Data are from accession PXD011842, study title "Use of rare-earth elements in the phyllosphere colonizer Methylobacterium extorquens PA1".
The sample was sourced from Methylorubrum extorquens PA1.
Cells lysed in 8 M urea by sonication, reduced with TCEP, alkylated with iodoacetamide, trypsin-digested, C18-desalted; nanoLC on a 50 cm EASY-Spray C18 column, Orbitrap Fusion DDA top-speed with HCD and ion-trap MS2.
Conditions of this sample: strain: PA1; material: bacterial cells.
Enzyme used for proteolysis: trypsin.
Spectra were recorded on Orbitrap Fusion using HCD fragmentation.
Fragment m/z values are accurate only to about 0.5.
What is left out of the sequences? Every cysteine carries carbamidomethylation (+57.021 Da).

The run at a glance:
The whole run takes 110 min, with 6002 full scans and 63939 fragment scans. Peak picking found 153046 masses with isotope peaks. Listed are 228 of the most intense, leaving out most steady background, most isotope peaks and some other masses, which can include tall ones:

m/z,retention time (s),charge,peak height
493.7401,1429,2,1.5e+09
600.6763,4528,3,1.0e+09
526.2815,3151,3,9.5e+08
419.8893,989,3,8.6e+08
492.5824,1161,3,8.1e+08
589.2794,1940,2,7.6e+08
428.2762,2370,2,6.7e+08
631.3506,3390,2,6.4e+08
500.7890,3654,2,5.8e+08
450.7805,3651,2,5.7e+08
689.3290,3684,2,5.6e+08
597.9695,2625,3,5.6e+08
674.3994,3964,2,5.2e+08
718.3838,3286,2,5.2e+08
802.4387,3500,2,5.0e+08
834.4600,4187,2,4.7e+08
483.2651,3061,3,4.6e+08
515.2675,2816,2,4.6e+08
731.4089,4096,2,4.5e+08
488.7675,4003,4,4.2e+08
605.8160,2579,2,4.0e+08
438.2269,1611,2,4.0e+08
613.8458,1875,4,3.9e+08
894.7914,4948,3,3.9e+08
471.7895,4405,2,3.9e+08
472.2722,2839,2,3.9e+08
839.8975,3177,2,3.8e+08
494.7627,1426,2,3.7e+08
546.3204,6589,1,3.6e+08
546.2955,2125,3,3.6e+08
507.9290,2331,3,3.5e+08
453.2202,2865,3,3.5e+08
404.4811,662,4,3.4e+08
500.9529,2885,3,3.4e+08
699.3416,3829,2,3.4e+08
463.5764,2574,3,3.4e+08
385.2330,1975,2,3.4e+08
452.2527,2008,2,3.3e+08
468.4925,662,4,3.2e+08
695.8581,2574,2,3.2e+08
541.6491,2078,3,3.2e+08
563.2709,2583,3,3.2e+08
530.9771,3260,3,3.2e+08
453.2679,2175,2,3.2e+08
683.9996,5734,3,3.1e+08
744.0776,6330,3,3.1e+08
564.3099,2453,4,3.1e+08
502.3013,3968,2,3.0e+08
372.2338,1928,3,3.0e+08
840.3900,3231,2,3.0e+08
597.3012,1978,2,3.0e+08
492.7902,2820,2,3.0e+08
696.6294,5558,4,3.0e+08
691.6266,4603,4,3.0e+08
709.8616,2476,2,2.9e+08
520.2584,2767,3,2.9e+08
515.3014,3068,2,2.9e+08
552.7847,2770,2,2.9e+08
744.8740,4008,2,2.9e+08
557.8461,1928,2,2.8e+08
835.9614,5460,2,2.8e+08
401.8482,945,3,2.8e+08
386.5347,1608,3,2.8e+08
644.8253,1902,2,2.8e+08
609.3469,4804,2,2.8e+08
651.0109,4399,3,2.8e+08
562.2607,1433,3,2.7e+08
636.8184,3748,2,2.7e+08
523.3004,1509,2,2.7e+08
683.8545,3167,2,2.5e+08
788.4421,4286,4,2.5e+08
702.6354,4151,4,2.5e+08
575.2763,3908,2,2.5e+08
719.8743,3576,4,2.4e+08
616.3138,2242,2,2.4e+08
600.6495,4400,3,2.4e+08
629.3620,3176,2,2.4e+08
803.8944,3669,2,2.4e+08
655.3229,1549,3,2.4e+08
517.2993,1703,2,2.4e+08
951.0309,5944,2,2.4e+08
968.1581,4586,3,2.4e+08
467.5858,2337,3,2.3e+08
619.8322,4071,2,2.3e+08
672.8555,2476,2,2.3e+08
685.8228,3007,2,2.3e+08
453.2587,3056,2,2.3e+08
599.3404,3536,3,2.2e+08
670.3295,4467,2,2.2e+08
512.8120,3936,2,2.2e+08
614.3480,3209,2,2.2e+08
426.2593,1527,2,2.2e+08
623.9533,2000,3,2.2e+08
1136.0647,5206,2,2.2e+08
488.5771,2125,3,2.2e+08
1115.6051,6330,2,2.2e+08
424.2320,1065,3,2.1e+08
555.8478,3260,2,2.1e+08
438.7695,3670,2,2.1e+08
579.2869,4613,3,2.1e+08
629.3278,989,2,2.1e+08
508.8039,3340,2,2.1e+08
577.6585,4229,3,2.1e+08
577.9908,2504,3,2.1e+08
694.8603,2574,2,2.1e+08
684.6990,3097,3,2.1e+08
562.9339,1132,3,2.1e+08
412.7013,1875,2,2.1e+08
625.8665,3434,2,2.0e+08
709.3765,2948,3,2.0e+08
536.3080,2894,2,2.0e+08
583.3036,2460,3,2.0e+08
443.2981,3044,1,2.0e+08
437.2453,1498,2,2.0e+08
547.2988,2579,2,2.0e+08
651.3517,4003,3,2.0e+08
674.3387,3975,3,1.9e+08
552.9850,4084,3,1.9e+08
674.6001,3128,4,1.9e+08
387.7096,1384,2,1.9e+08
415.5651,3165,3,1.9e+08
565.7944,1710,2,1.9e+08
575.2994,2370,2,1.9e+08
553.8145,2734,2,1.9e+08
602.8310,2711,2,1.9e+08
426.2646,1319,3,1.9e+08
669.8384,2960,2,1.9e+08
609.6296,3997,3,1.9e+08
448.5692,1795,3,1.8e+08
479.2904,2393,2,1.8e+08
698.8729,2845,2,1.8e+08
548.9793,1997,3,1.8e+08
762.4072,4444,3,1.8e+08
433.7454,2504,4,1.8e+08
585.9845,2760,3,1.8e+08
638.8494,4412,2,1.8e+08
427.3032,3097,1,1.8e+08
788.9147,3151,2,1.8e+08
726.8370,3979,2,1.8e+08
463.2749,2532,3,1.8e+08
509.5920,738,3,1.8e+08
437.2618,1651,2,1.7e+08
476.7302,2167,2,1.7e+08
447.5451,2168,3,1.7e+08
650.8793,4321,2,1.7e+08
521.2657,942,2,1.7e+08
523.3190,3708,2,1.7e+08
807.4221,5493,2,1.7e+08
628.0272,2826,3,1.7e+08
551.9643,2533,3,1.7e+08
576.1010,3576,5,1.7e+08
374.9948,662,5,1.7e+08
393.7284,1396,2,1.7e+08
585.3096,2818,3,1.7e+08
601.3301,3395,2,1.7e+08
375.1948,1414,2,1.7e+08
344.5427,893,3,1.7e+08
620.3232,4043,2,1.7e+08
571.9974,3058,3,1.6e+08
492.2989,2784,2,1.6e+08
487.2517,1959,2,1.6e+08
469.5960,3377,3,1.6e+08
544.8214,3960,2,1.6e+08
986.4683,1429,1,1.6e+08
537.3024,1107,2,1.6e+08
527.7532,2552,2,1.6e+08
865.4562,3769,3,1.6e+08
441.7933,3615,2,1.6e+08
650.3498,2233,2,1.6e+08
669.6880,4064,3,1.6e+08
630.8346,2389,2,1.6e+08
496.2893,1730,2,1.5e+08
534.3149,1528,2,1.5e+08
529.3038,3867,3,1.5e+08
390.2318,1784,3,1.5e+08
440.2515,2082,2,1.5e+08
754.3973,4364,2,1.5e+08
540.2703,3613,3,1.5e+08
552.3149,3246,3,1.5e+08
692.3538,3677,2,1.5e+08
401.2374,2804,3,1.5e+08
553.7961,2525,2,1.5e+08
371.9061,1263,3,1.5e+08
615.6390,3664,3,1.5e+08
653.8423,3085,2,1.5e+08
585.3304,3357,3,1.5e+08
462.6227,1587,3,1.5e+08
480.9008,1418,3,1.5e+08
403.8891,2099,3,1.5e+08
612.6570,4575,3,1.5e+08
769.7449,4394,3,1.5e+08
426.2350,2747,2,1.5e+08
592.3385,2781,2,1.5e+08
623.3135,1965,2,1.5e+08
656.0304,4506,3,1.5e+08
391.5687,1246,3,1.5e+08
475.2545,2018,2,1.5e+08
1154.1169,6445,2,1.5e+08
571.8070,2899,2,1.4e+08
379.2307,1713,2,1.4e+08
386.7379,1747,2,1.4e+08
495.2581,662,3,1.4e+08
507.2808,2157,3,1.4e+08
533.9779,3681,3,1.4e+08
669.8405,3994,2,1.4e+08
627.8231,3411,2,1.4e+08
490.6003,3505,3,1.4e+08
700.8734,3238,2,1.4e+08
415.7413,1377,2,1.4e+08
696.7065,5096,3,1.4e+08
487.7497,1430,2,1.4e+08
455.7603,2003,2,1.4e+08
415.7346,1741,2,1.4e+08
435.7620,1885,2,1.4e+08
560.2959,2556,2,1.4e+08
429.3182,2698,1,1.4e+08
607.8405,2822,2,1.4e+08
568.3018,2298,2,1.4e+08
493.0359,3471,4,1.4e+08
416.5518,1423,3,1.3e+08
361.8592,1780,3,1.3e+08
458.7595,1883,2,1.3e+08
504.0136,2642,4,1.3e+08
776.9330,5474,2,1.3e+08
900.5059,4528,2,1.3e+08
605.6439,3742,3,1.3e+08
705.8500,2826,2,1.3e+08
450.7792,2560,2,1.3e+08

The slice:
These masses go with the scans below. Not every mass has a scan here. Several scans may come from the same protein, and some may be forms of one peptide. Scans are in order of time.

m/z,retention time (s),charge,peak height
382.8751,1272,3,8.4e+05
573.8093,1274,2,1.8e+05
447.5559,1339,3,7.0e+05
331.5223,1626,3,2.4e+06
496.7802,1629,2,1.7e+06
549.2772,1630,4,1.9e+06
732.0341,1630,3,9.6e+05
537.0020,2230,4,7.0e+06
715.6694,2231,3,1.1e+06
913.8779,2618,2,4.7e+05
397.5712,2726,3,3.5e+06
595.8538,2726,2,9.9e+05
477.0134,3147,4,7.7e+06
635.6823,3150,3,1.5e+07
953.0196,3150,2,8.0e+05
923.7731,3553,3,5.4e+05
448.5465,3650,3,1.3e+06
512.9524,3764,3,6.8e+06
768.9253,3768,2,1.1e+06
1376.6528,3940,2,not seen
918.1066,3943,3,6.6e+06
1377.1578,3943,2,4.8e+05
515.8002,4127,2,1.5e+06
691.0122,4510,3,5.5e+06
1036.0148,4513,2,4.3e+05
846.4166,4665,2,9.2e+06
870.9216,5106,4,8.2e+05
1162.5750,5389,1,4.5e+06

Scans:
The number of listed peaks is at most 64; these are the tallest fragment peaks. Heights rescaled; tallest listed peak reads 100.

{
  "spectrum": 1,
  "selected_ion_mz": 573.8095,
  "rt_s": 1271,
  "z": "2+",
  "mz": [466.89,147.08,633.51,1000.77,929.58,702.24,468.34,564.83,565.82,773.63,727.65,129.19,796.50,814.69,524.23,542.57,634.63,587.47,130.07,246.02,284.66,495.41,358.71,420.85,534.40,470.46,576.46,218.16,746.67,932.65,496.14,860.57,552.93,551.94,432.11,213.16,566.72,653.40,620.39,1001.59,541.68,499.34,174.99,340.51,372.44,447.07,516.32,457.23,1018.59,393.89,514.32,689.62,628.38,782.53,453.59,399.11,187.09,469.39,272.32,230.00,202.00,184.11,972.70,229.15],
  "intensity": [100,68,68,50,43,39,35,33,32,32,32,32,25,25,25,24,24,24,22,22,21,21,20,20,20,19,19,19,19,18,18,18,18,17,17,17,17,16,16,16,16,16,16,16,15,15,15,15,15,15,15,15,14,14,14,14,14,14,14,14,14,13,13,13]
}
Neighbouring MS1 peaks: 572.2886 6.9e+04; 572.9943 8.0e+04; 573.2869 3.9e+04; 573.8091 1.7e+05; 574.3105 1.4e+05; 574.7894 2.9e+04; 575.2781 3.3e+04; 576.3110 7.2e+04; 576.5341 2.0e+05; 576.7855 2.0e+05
Best match: VDTDRITGAAK
How sure: probable
Source protein: DUF883 family protein (KEC54_01730, A0AAX3WGD2, Methylorubrum extorquens)
Labelled peaks: 147.08 y1, 218.16 y2, 932.65 y9, 466.89 y9²⁺, 587.47 b5, 929.58 b9, 1000.77 b10, 129.19 y1-H2O, 187.09 a2, 564.83 prec-H2O²⁺, 1001.59 b10 M+1

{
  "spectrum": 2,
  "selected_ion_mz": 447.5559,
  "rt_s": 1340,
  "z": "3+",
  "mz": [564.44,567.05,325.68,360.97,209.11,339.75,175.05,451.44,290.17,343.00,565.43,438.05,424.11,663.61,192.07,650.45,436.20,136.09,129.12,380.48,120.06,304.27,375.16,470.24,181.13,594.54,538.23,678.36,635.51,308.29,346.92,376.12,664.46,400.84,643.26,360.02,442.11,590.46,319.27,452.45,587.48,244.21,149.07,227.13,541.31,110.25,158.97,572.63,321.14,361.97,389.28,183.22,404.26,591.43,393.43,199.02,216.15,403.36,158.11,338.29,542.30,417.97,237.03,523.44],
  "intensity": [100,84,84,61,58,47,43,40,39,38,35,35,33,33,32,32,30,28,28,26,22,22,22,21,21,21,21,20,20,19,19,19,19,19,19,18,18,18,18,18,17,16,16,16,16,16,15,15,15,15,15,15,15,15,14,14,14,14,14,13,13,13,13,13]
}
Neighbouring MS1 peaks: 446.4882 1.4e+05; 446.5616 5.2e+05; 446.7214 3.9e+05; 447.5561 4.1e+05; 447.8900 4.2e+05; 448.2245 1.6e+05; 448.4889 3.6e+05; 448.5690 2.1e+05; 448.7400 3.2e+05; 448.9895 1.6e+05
Best match: AHGCDHVILYR
How sure: secure
Source protein: Quinone oxidoreductase (BK022_09555, A0A1S1P6A5, Methylorubrum extorquens)
Labelled peaks: 175.05 y1, 338.29 y2, 451.44 y3, 564.44 y4, 663.61 y5, 400.84 y6²⁺, 567.05 y9²⁺, 635.51 y10²⁺, 424.11 y10³⁺, 209.11 b2, 541.31 b5, 678.36 b6, 339.75 b6²⁺, 389.28 b7²⁺, 181.13 a2, 110.25 H immonium, 136.09 Y immonium, 565.43 y4 M+1

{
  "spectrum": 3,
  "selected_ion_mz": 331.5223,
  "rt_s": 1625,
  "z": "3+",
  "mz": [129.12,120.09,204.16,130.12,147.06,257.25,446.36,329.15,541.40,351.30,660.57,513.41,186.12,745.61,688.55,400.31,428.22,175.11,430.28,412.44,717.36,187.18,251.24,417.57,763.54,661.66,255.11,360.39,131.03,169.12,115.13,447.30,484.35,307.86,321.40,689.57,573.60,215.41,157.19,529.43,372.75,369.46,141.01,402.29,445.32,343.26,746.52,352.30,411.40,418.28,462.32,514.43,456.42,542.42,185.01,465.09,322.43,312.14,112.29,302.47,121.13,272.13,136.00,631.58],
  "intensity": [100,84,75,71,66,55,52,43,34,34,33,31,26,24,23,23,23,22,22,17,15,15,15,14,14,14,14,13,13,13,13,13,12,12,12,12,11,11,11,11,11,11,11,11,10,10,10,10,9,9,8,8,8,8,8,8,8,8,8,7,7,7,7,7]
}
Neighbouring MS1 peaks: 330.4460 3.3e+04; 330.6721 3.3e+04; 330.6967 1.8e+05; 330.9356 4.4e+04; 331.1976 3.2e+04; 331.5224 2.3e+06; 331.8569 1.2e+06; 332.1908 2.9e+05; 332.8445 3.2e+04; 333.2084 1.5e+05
Best match: TGDRVLFGK
How sure: secure
Source protein: Co-chaperonin GroES (groES, A0AAX3WAG7, Methylorubrum extorquens)
Labelled peaks: 147.06 y1, 204.16 y2, 351.30 y3, 360.39 y6²⁺, 446.36 y8²⁺, 430.28 b4, 529.43 b5, 129.12 y1-H2O, 186.12 y2-H2O, 141.01 b2-H2O, 120.09 F immonium, 352.30 y3 M+1

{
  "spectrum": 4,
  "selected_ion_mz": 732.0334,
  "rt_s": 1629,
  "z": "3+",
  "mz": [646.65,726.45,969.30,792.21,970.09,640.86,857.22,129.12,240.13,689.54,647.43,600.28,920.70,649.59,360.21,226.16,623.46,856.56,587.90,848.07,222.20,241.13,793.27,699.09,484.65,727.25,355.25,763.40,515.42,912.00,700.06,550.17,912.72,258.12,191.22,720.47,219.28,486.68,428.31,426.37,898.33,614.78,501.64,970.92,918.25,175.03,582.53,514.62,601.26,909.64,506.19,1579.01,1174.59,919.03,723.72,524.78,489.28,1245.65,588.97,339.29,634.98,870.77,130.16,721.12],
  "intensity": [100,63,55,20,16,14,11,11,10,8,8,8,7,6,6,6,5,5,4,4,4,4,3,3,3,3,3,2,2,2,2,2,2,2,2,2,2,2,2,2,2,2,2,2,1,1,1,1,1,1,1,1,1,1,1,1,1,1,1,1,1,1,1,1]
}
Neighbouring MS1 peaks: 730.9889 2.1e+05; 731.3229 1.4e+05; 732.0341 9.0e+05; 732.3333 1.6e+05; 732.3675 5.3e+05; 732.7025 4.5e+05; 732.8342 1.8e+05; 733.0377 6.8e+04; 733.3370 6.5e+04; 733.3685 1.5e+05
Best match: EKPQEGEVVAVGPGARDDQGR
How sure: secure
Source protein: Co-chaperonin GroES (groES, A0AAX3WAG7, Methylorubrum extorquens)
Labelled peaks: 360.21 y3, 600.28 y12²⁺, 649.59 y13²⁺, 699.09 y14²⁺, 763.40 y15²⁺, 792.21 y16²⁺, 920.70 y18²⁺, 969.30 y19²⁺, 646.65 y19³⁺, 258.12 b2, 355.25 b3, 689.54 b14²⁺, 857.22 y8-NH3, 240.13 b2-H2O, 726.45 prec-H2O³⁺

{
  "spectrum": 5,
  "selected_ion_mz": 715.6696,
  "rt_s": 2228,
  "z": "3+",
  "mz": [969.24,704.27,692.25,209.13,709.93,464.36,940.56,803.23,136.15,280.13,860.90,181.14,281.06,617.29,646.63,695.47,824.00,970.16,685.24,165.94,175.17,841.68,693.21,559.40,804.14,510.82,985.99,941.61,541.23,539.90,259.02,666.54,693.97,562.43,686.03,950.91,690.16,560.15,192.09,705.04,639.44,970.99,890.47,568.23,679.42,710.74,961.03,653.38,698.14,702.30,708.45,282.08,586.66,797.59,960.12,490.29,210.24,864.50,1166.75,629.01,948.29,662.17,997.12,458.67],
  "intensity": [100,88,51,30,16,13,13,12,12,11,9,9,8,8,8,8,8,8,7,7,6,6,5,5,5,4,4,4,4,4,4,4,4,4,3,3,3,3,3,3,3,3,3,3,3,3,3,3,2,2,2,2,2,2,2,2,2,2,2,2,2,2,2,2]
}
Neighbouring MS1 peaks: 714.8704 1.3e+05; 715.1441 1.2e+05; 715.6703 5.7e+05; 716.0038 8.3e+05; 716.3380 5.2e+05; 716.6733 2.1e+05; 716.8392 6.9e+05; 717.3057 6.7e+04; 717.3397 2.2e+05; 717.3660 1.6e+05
Against scan 2, the neutral mass is about 804.34 Da heavier. The peaks in common include that scan's b2, b5 and y1. Moved by the same mass, divided by the ion's charge: that scan's y6²⁺ to 803.23 (y13²⁺ here), y9²⁺ to 969.24 (y16²⁺ here), y10³⁺ to 692.25 (y17³⁺ here).
Best match: AHGCDHVILYRDEDFAAR
How sure: secure
Source protein: Quinone oxidoreductase (BK022_09555, A0A1S1P6A5, Methylorubrum extorquens)
Labelled peaks: 175.17 y1, 464.36 y4, 708.45 y6, 803.23 y13²⁺, 860.90 y14²⁺, 940.56 y15²⁺, 969.24 y16²⁺, 646.63 y16³⁺, 692.25 y17³⁺, 209.13 b2, 541.23 b5, 890.47 b8, 1166.75 b10, 985.99 b17²⁺, 181.14 a2, 709.93 prec-H2O³⁺, 136.15 Y immonium

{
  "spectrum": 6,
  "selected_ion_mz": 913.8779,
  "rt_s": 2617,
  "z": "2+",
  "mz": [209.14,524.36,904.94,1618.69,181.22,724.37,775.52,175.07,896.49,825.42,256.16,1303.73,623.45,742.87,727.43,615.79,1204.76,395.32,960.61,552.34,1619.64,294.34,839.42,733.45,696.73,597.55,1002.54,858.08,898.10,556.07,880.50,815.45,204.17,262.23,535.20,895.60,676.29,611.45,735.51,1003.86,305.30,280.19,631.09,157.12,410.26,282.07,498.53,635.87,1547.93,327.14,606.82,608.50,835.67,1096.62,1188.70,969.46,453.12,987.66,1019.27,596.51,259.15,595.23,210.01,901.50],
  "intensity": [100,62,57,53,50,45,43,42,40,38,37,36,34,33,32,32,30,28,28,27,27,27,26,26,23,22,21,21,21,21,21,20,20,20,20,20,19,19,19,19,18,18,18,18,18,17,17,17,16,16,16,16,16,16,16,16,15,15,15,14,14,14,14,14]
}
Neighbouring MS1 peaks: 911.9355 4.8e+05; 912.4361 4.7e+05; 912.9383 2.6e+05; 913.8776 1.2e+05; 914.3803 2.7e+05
Best match: HAADEVSDYAEDAYDR
How sure: secure
Source protein: DUF883 family protein (KEC54_01730, A0AAX3WGD2, Methylorubrum extorquens)
Labelled peaks: 175.07 y1, 453.12 y3, 839.42 y7, 1002.54 y8, 1204.76 y10, 1303.73 y11, 1547.93 y13, 1618.69 y14, 209.14 b2, 280.19 b3, 395.32 b4, 623.45 b6, 825.42 b8, 1188.70 b11, 157.12 y1-H2O, 262.23 b3-H2O, 181.22 a2, 524.36 y4 or b5, 904.94 prec-H2O²⁺, 1619.64 y14 M+1

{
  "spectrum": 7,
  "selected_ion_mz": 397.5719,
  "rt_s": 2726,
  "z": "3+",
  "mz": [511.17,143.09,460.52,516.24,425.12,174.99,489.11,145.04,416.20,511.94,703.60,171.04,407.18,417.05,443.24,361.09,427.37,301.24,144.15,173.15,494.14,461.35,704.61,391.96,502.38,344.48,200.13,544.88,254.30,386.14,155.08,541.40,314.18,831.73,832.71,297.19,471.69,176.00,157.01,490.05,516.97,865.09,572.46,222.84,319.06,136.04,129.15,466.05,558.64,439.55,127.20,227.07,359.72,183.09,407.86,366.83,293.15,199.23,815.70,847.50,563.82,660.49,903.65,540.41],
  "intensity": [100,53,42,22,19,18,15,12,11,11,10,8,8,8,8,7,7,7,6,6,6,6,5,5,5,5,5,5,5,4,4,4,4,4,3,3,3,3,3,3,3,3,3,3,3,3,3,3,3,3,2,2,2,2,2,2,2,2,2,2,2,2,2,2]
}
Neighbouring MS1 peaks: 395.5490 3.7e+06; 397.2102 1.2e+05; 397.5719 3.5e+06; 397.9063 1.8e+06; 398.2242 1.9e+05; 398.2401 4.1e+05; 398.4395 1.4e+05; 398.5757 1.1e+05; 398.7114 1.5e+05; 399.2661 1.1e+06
Best match: GLTAQYLLRR
How sure: secure
Source protein: Quinone oxidoreductase (BK022_09555, A0A1S1P6A5, Methylorubrum extorquens)
Labelled peaks: 174.99 y1, 425.12 y6²⁺, 460.52 y7²⁺, 511.17 y8²⁺, 171.04 b2, 143.09 a2, 416.20 y6-NH3²⁺ or y6-H2O²⁺, 136.04 Y immonium

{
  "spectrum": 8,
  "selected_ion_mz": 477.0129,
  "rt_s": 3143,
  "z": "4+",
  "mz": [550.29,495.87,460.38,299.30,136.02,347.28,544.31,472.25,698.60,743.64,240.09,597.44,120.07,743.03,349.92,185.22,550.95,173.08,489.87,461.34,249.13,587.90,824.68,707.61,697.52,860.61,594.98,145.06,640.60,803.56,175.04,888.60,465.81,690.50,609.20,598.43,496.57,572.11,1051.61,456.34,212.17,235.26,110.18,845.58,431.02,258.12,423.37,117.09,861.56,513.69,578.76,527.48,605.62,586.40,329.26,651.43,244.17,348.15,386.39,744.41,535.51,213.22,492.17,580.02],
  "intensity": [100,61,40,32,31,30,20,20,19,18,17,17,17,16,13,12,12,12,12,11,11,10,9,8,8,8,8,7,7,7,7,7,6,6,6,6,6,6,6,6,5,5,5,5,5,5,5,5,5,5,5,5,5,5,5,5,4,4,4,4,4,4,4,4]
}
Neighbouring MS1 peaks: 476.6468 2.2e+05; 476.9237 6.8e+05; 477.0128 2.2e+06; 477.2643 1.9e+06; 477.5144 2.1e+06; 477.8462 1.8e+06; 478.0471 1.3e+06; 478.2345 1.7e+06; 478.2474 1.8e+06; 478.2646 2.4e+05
Best match: GSLYATRPTLFTHIATR
How sure: secure
Source protein: Quinone oxidoreductase (BK022_09555, A0A1S1P6A5, Methylorubrum extorquens)
Labelled peaks: 347.28 y3, 460.38 y4, 597.44 y5, 299.30 y5²⁺, 698.60 y6, 349.92 y6²⁺, 845.58 y7, 707.61 y12²⁺, 472.25 y12³⁺, 743.03 y13²⁺, 495.87 y13³⁺, 824.68 y14²⁺, 550.29 y14³⁺, 587.90 y15³⁺, 145.06 b2, 258.12 b3, 329.26 y3-H2O, 240.09 b3-H2O, 117.09 a2, 544.31 b15³⁺ or y14-H2O³⁺, 110.18 H immonium, 120.07 F immonium, 136.02 Y immonium, 461.34 y4 M+1, 598.43 y5 M+1

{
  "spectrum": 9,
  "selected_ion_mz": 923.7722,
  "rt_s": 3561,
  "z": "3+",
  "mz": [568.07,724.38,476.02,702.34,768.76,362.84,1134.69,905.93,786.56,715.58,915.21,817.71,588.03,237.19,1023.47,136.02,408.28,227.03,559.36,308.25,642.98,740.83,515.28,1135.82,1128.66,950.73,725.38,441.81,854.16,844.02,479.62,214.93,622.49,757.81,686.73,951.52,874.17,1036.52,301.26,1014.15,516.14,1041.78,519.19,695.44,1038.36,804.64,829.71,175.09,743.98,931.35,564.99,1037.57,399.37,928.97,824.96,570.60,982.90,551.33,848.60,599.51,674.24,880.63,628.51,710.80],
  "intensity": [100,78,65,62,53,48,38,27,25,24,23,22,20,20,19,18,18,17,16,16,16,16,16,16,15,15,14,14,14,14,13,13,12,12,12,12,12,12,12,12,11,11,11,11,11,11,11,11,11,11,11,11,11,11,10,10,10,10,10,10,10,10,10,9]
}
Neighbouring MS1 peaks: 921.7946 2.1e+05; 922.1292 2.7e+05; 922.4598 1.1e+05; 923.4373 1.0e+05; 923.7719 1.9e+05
Best match: VHAYGGPEAM[Oxidation]VYEDVPSPEPGPGQIR via the M+1 peak
How sure: secure
Source protein: Quinone oxidoreductase (BK022_09555, A0A1S1P6A5, Methylorubrum extorquens)
Labelled peaks: 175.09 y1, 724.38 y7, 362.84 y7²⁺, 476.02 y9²⁺, 1037.57 y10, 1134.69 y11, 568.07 y11²⁺, 237.19 b2, 308.25 b3, 441.81 b9²⁺, 515.28 b10²⁺, 1128.66 b11, 564.99 b11²⁺, 710.80 b13²⁺, 768.76 b14²⁺, 1014.15 b19-H2O²⁺, 136.02 Y immonium, 725.38 y7 M+1, 1135.82 y11 M+1

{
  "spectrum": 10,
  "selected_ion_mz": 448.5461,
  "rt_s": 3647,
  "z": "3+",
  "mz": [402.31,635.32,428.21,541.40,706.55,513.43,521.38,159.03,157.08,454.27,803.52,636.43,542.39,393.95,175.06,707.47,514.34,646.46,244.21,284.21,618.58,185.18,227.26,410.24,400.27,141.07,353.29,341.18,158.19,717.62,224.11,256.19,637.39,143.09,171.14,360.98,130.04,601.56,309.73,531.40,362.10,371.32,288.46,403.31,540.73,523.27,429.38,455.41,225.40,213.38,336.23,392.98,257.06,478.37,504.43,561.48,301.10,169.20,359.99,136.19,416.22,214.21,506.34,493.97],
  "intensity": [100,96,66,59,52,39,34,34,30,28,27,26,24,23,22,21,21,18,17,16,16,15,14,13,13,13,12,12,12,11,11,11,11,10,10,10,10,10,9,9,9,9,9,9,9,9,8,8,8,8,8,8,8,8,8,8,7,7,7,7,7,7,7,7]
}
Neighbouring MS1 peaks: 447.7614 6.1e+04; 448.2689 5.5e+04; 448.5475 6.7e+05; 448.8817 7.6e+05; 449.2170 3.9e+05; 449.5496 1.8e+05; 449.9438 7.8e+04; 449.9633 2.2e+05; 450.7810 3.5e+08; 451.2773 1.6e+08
Best match: unknown

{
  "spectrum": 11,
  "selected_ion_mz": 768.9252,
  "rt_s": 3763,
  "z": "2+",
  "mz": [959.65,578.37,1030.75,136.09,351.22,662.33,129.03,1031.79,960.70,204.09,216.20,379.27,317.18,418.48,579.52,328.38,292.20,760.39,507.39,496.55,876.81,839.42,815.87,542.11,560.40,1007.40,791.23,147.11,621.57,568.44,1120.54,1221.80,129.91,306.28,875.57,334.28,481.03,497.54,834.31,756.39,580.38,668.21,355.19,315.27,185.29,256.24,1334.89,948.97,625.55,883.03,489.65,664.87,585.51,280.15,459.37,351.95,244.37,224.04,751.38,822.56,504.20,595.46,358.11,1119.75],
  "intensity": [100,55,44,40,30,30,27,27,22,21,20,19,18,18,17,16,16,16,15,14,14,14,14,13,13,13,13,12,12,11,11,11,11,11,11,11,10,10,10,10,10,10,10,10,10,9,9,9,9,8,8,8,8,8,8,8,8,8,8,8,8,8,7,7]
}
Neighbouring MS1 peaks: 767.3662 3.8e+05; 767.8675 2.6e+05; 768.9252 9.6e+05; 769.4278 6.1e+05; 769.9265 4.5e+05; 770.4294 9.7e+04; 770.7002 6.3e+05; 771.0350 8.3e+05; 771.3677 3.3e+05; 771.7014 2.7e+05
Best match: SGAYKAPSLPFTLGK
How sure: secure
Source protein: Quinone oxidoreductase (BK022_09555, A0A1S1P6A5, Methylorubrum extorquens)
Labelled peaks: 147.11 y1, 204.09 y2, 317.18 y3, 418.48 y4, 662.33 y6, 959.65 y9, 1030.75 y10, 216.20 b3, 379.27 b4, 507.39 b5, 578.37 b6, 875.57 b9, 1119.75 b11, 560.40 b6-H2O, 351.22 a4, 136.09 Y immonium, 579.52 b6 M+1, 960.70 y9 M+1, 1031.79 y10 M+1

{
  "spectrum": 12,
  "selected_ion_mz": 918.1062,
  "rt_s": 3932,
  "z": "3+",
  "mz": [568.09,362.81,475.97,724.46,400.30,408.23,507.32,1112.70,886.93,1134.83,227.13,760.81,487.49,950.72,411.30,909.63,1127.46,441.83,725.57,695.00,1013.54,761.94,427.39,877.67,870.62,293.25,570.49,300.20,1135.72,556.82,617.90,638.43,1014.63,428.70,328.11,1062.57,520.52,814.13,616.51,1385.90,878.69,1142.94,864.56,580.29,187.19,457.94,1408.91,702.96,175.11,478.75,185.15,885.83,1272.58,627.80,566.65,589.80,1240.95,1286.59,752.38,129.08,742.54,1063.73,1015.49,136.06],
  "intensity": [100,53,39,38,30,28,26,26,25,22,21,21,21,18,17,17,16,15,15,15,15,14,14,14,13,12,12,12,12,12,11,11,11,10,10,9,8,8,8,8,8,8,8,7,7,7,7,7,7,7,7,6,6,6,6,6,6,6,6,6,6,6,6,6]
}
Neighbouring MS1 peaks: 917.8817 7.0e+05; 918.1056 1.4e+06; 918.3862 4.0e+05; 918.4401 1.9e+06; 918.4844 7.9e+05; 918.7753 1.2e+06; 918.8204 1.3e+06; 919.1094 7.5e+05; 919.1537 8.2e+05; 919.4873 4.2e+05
Best match: VHAYGGPEAMVYEDVPSPEPGPGQIR
How sure: secure
Source protein: Quinone oxidoreductase (BK022_09555, A0A1S1P6A5, Methylorubrum extorquens)
Labelled peaks: 175.11 y1, 570.49 y5, 724.46 y7, 362.81 y7²⁺, 427.39 y8²⁺, 475.97 y9²⁺, 1134.83 y11, 568.09 y11²⁺, 870.62 y16²⁺, 293.25 b6²⁺, 441.83 b9²⁺, 1013.54 b10, 507.32 b10²⁺, 1112.70 b11, 556.82 b11²⁺, 638.43 b12²⁺, 702.96 b13²⁺, 760.81 b14²⁺, 864.56 b9-H2O, 950.72 y9 or b18²⁺, 725.57 y7 M+1, 1014.63 b10 M+1, 1135.72 y11 M+1

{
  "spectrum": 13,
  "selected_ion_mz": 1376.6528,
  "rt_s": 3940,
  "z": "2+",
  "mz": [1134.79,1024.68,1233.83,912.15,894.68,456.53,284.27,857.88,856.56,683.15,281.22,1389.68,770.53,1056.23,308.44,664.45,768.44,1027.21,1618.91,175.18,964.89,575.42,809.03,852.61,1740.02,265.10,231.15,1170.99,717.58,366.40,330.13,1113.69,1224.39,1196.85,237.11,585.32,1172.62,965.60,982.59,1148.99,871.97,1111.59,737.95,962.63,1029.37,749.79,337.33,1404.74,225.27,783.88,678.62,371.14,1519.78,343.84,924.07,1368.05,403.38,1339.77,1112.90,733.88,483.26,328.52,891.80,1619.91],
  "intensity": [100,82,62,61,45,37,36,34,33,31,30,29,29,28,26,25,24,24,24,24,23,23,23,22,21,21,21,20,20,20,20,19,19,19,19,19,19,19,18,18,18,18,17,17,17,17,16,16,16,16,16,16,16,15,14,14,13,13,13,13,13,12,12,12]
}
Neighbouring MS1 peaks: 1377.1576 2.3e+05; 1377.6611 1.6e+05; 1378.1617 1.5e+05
Best match: VHAYGGPEAMVYEDVPSPEPGPGQIR
How sure: probable
Source protein: Quinone oxidoreductase (BK022_09555, A0A1S1P6A5, Methylorubrum extorquens)
Labelled peaks: 175.18 y1, 1134.79 y11, 1233.83 y12, 1740.02 y16, 308.44 b3, 585.32 b6, 1404.74 b13, 1519.78 b14, 1618.91 b15, 962.63 y18-H2O²⁺, 664.45 b7-H2O, 1368.05 prec-H2O²⁺, 1619.91 b15 M+1

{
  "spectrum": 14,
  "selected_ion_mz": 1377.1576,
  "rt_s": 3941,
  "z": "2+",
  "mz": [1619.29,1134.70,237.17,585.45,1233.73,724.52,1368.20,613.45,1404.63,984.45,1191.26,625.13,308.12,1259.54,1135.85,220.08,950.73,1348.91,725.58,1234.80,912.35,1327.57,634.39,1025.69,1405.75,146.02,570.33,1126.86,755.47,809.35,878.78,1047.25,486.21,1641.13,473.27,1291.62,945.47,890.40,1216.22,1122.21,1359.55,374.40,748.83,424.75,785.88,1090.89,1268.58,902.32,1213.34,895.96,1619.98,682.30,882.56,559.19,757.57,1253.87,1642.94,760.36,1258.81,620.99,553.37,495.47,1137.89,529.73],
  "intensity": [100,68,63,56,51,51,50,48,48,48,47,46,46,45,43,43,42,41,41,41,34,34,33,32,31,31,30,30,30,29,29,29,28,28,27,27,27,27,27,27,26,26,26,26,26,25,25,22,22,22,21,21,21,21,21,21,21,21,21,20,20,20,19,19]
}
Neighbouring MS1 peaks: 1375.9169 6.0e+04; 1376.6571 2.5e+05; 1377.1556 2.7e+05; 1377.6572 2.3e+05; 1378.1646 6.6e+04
Best match: VHAYGGPEAMVYEDVPSPEPGPGQIR via the M+1 peak
How sure: secure
Source protein: Quinone oxidoreductase (BK022_09555, A0A1S1P6A5, Methylorubrum extorquens)
Labelled peaks: 473.27 y4, 570.33 y5, 724.52 y7, 950.73 y9, 1134.70 y11, 1233.73 y12, 1348.91 y13, 1641.13 y15, 1258.81 y24²⁺, 1327.57 y25²⁺, 237.17 b2, 308.12 b3, 585.45 b6, 682.30 b7, 882.56 b9, 1404.63 b13, 902.32 b17²⁺, 553.37 y5-NH3, 1135.85 y11 M+1, 1234.80 y12 M+1, 1405.75 b13 M+1

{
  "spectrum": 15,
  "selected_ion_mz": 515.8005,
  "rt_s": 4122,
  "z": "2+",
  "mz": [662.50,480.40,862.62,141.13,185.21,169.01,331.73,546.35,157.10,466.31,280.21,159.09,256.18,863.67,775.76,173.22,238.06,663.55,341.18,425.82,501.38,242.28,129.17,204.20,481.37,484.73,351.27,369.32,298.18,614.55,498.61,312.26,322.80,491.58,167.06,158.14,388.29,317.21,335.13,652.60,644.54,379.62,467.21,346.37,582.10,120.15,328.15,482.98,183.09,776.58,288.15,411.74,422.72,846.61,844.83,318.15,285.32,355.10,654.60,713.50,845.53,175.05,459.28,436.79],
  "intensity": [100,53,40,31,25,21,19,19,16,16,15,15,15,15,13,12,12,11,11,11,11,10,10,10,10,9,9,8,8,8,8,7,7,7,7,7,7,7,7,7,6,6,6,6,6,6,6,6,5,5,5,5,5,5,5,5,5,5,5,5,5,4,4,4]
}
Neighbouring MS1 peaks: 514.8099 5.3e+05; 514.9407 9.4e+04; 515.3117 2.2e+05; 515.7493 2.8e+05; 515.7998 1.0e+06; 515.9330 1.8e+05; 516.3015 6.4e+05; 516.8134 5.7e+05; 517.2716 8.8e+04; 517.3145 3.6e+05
Against scan 11, the neutral mass is about 506.25 Da lighter. Recurring here: that scan's y2, y3 and y6. Shifted by that mass: that scan's b9 to 369.32 (b4 here).
Best match: APSLPFTLGK
How sure: secure
Source protein: Quinone oxidoreductase (BK022_09555, A0A1S1P6A5, Methylorubrum extorquens)
Labelled peaks: 204.20 y2, 317.21 y3, 662.50 y6, 331.73 y6²⁺, 775.76 y7, 862.62 y8, 480.40 y9²⁺, 169.01 b2, 256.18 b3, 369.32 b4, 466.31 b5, 129.17 y1-H2O, 644.54 y6-H2O, 845.53 y8-NH3, 238.06 b3-H2O, 351.27 b4-H2O, 141.13 a2, 341.18 a4, 120.15 F immonium, 467.21 b5 M+1, 663.55 y6 M+1, 776.58 y7 M+1, 863.67 y8 M+1

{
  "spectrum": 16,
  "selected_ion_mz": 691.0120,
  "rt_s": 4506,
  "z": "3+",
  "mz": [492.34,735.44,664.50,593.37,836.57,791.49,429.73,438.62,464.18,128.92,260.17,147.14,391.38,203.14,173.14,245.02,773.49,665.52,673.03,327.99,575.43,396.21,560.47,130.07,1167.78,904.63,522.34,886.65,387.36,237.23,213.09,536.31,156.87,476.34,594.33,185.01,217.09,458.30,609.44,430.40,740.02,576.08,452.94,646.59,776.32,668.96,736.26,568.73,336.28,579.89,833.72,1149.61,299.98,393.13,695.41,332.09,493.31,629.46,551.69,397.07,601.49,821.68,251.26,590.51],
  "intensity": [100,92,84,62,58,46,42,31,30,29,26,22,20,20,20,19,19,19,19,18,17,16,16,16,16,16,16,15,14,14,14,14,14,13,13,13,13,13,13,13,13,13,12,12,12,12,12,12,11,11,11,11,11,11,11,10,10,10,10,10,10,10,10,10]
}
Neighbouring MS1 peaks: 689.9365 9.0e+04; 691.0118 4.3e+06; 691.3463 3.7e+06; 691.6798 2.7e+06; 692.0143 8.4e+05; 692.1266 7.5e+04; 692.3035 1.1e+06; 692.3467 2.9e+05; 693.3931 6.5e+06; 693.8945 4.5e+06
Best match: GVVHVPDSISDETAAAMMLK
How sure: secure
Source protein: Quinone oxidoreductase (BK022_09555, A0A1S1P6A5, Methylorubrum extorquens)
Labelled peaks: 147.14 y1, 260.17 y2, 391.38 y3, 522.34 y4, 593.37 y5, 664.50 y6, 735.44 y7, 836.57 y8, 492.34 b5, 791.49 b8, 396.21 b8²⁺, 904.63 b9, 452.94 b9²⁺, 668.96 b13²⁺, 740.02 b15²⁺, 1149.61 y11-H2O, 773.49 b8-H2O, 609.44 b12-H2O²⁺, 695.41 b14-H2O²⁺, 575.43 y11-H2O²⁺ or y5-H2O, 493.31 b5 M+1, 594.33 y5 M+1, 665.52 y6 M+1, 736.26 y7 M+1

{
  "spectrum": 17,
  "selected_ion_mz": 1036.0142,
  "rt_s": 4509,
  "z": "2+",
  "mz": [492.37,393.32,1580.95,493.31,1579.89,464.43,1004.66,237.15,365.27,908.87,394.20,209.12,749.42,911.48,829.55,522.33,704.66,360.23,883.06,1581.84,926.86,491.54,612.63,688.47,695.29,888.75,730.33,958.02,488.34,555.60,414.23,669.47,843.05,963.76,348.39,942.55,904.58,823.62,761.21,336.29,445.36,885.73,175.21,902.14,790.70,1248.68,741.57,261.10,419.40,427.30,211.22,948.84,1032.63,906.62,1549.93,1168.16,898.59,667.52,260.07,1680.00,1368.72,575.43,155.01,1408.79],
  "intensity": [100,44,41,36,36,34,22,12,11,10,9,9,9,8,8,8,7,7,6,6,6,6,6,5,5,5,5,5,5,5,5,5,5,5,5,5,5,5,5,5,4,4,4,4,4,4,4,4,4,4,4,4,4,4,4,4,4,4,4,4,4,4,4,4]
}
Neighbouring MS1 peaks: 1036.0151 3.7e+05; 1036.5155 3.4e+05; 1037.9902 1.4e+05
Same neutral mass as scan 16, in a different charge state and at about the same time. The peaks in common include that scan's b5, b9 and y4.
Best match: GVVHVPDSISDETAAAMMLK
How sure: probable
Source protein: Quinone oxidoreductase (BK022_09555, A0A1S1P6A5, Methylorubrum extorquens)
Labelled peaks: 522.33 y4, 1579.89 y15, 908.87 y17²⁺, 958.02 y18²⁺, 393.32 b4, 492.37 b5, 904.58 b9, 1549.93 b16, 365.27 a4, 464.43 a5, 394.20 b4 M+1, 493.31 b5 M+1, 1580.95 y15 M+1

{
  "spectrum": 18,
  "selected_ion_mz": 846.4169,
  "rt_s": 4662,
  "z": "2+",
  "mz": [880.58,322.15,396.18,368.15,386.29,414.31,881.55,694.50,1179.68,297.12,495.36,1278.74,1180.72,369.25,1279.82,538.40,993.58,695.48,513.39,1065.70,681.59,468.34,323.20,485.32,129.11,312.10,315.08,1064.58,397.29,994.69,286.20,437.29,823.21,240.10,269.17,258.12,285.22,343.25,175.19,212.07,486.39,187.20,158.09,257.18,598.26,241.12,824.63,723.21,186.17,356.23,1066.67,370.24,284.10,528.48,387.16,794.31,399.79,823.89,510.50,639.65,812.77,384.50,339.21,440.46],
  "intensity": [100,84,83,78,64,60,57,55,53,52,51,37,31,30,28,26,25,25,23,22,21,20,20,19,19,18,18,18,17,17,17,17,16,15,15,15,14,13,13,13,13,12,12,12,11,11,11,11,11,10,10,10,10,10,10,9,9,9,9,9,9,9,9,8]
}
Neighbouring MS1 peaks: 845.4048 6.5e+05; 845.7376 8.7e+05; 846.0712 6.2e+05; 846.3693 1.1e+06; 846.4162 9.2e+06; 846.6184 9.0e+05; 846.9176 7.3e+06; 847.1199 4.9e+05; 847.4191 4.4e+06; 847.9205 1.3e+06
Best match: EGAGVVDALGEGVTDFR
How sure: secure
Source protein: Quinone oxidoreductase (BK022_09555, A0A1S1P6A5, Methylorubrum extorquens)
Labelled peaks: 175.19 y1, 322.15 y2, 437.29 y3, 538.40 y4, 694.50 y6, 880.58 y8, 993.58 y9, 1064.58 y10, 1179.68 y11, 1278.74 y12, 187.20 b2, 258.12 b3, 315.08 b4, 414.31 b5, 513.39 b6, 240.10 b3-H2O, 297.12 b4-H2O, 495.36 b6-H2O, 386.29 a5, 485.32 a6, 695.48 y6 M+1, 881.55 y8 M+1, 994.69 y9 M+1, 1180.72 y11 M+1, 1279.82 y12 M+1

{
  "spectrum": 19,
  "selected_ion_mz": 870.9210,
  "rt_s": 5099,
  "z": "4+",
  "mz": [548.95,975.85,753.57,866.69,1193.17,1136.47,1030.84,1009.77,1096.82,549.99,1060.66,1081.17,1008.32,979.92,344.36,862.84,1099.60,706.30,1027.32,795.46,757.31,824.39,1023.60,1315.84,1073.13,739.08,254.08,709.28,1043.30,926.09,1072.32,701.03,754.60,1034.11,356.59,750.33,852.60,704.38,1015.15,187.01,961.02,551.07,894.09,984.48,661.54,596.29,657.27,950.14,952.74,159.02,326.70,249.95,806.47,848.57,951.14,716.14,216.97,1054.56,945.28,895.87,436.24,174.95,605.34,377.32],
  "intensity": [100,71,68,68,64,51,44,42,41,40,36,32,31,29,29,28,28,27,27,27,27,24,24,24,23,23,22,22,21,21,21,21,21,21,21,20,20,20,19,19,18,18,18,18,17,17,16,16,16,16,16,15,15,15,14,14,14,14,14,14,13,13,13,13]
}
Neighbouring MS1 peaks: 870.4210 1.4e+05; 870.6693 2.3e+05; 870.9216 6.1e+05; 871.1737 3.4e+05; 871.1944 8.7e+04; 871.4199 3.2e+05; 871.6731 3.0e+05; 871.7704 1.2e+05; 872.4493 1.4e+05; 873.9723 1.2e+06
Best match: unassigned

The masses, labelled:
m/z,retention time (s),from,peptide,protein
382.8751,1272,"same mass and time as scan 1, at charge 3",VDTDRITGAAK,DUF883 family protein (A0AAX3WGD2)
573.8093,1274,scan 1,VDTDRITGAAK,DUF883 family protein (A0AAX3WGD2)
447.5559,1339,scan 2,AHGCDHVILYR,Quinone oxidoreductase (A0A1S1P6A5)
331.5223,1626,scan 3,TGDRVLFGK,groES
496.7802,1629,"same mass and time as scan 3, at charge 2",TGDRVLFGK,groES
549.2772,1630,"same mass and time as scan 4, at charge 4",EKPQEGEVVAVGPGARDDQGR,groES
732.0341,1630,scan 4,EKPQEGEVVAVGPGARDDQGR,groES
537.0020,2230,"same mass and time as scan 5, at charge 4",AHGCDHVILYRDEDFAAR,Quinone oxidoreductase (A0A1S1P6A5)
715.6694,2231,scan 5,AHGCDHVILYRDEDFAAR,Quinone oxidoreductase (A0A1S1P6A5)
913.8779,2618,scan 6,HAADEVSDYAEDAYDR,DUF883 family protein (A0AAX3WGD2)
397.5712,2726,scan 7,GLTAQYLLRR,Quinone oxidoreductase (A0A1S1P6A5)
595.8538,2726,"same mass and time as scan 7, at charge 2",GLTAQYLLRR,Quinone oxidoreductase (A0A1S1P6A5)
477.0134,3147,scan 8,GSLYATRPTLFTHIATR,Quinone oxidoreductase (A0A1S1P6A5)
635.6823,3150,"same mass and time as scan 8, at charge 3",GSLYATRPTLFTHIATR,Quinone oxidoreductase (A0A1S1P6A5)
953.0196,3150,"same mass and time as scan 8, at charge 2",GSLYATRPTLFTHIATR,Quinone oxidoreductase (A0A1S1P6A5)
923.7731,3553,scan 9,VHAYGGPEAM[Oxidation]VYEDVPSPEPGPGQIR via the M+1 peak,Quinone oxidoreductase (A0A1S1P6A5)
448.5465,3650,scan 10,unlabelled,-
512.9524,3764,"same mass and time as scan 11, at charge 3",SGAYKAPSLPFTLGK,Quinone oxidoreductase (A0A1S1P6A5)
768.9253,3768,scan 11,SGAYKAPSLPFTLGK,Quinone oxidoreductase (A0A1S1P6A5)
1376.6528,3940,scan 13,VHAYGGPEAMVYEDVPSPEPGPGQIR,Quinone oxidoreductase (A0A1S1P6A5)
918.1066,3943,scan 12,VHAYGGPEAMVYEDVPSPEPGPGQIR,Quinone oxidoreductase (A0A1S1P6A5)
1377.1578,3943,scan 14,VHAYGGPEAMVYEDVPSPEPGPGQIR via the M+1 peak,Quinone oxidoreductase (A0A1S1P6A5)
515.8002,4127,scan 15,APSLPFTLGK,Quinone oxidoreductase (A0A1S1P6A5)
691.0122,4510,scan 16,GVVHVPDSISDETAAAMMLK,Quinone oxidoreductase (A0A1S1P6A5)
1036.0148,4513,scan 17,GVVHVPDSISDETAAAMMLK,Quinone oxidoreductase (A0A1S1P6A5)
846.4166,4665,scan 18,EGAGVVDALGEGVTDFR,Quinone oxidoreductase (A0A1S1P6A5)
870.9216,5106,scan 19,unlabelled,-
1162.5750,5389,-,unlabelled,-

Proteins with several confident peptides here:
- Scans 1 and 6: 2 peptides of DUF883 family protein (KEC54_01730, A0AAX3WGD2, Methylorubrum extorquens). These scans cover residues 2-12 and 57-72 of its 113 residues.
- Scans 2, 5, 7, 8, 9, 11, 12, 13, 14, 15, 16, 17 and 18: 9 peptides of Quinone oxidoreductase (BK022_09555, A0A1S1P6A5, Methylorubrum extorquens). These scans cover residues 6-31, 48-79, 103-132, 181-198 and 255-271 of its 323 residues.
- Scans 3 and 4: 2 peptides of Co-chaperonin GroES (groES, A0AAX3WAG7, Methylorubrum extorquens). These scans cover residues 33-53 and 61-69 of its 96 residues.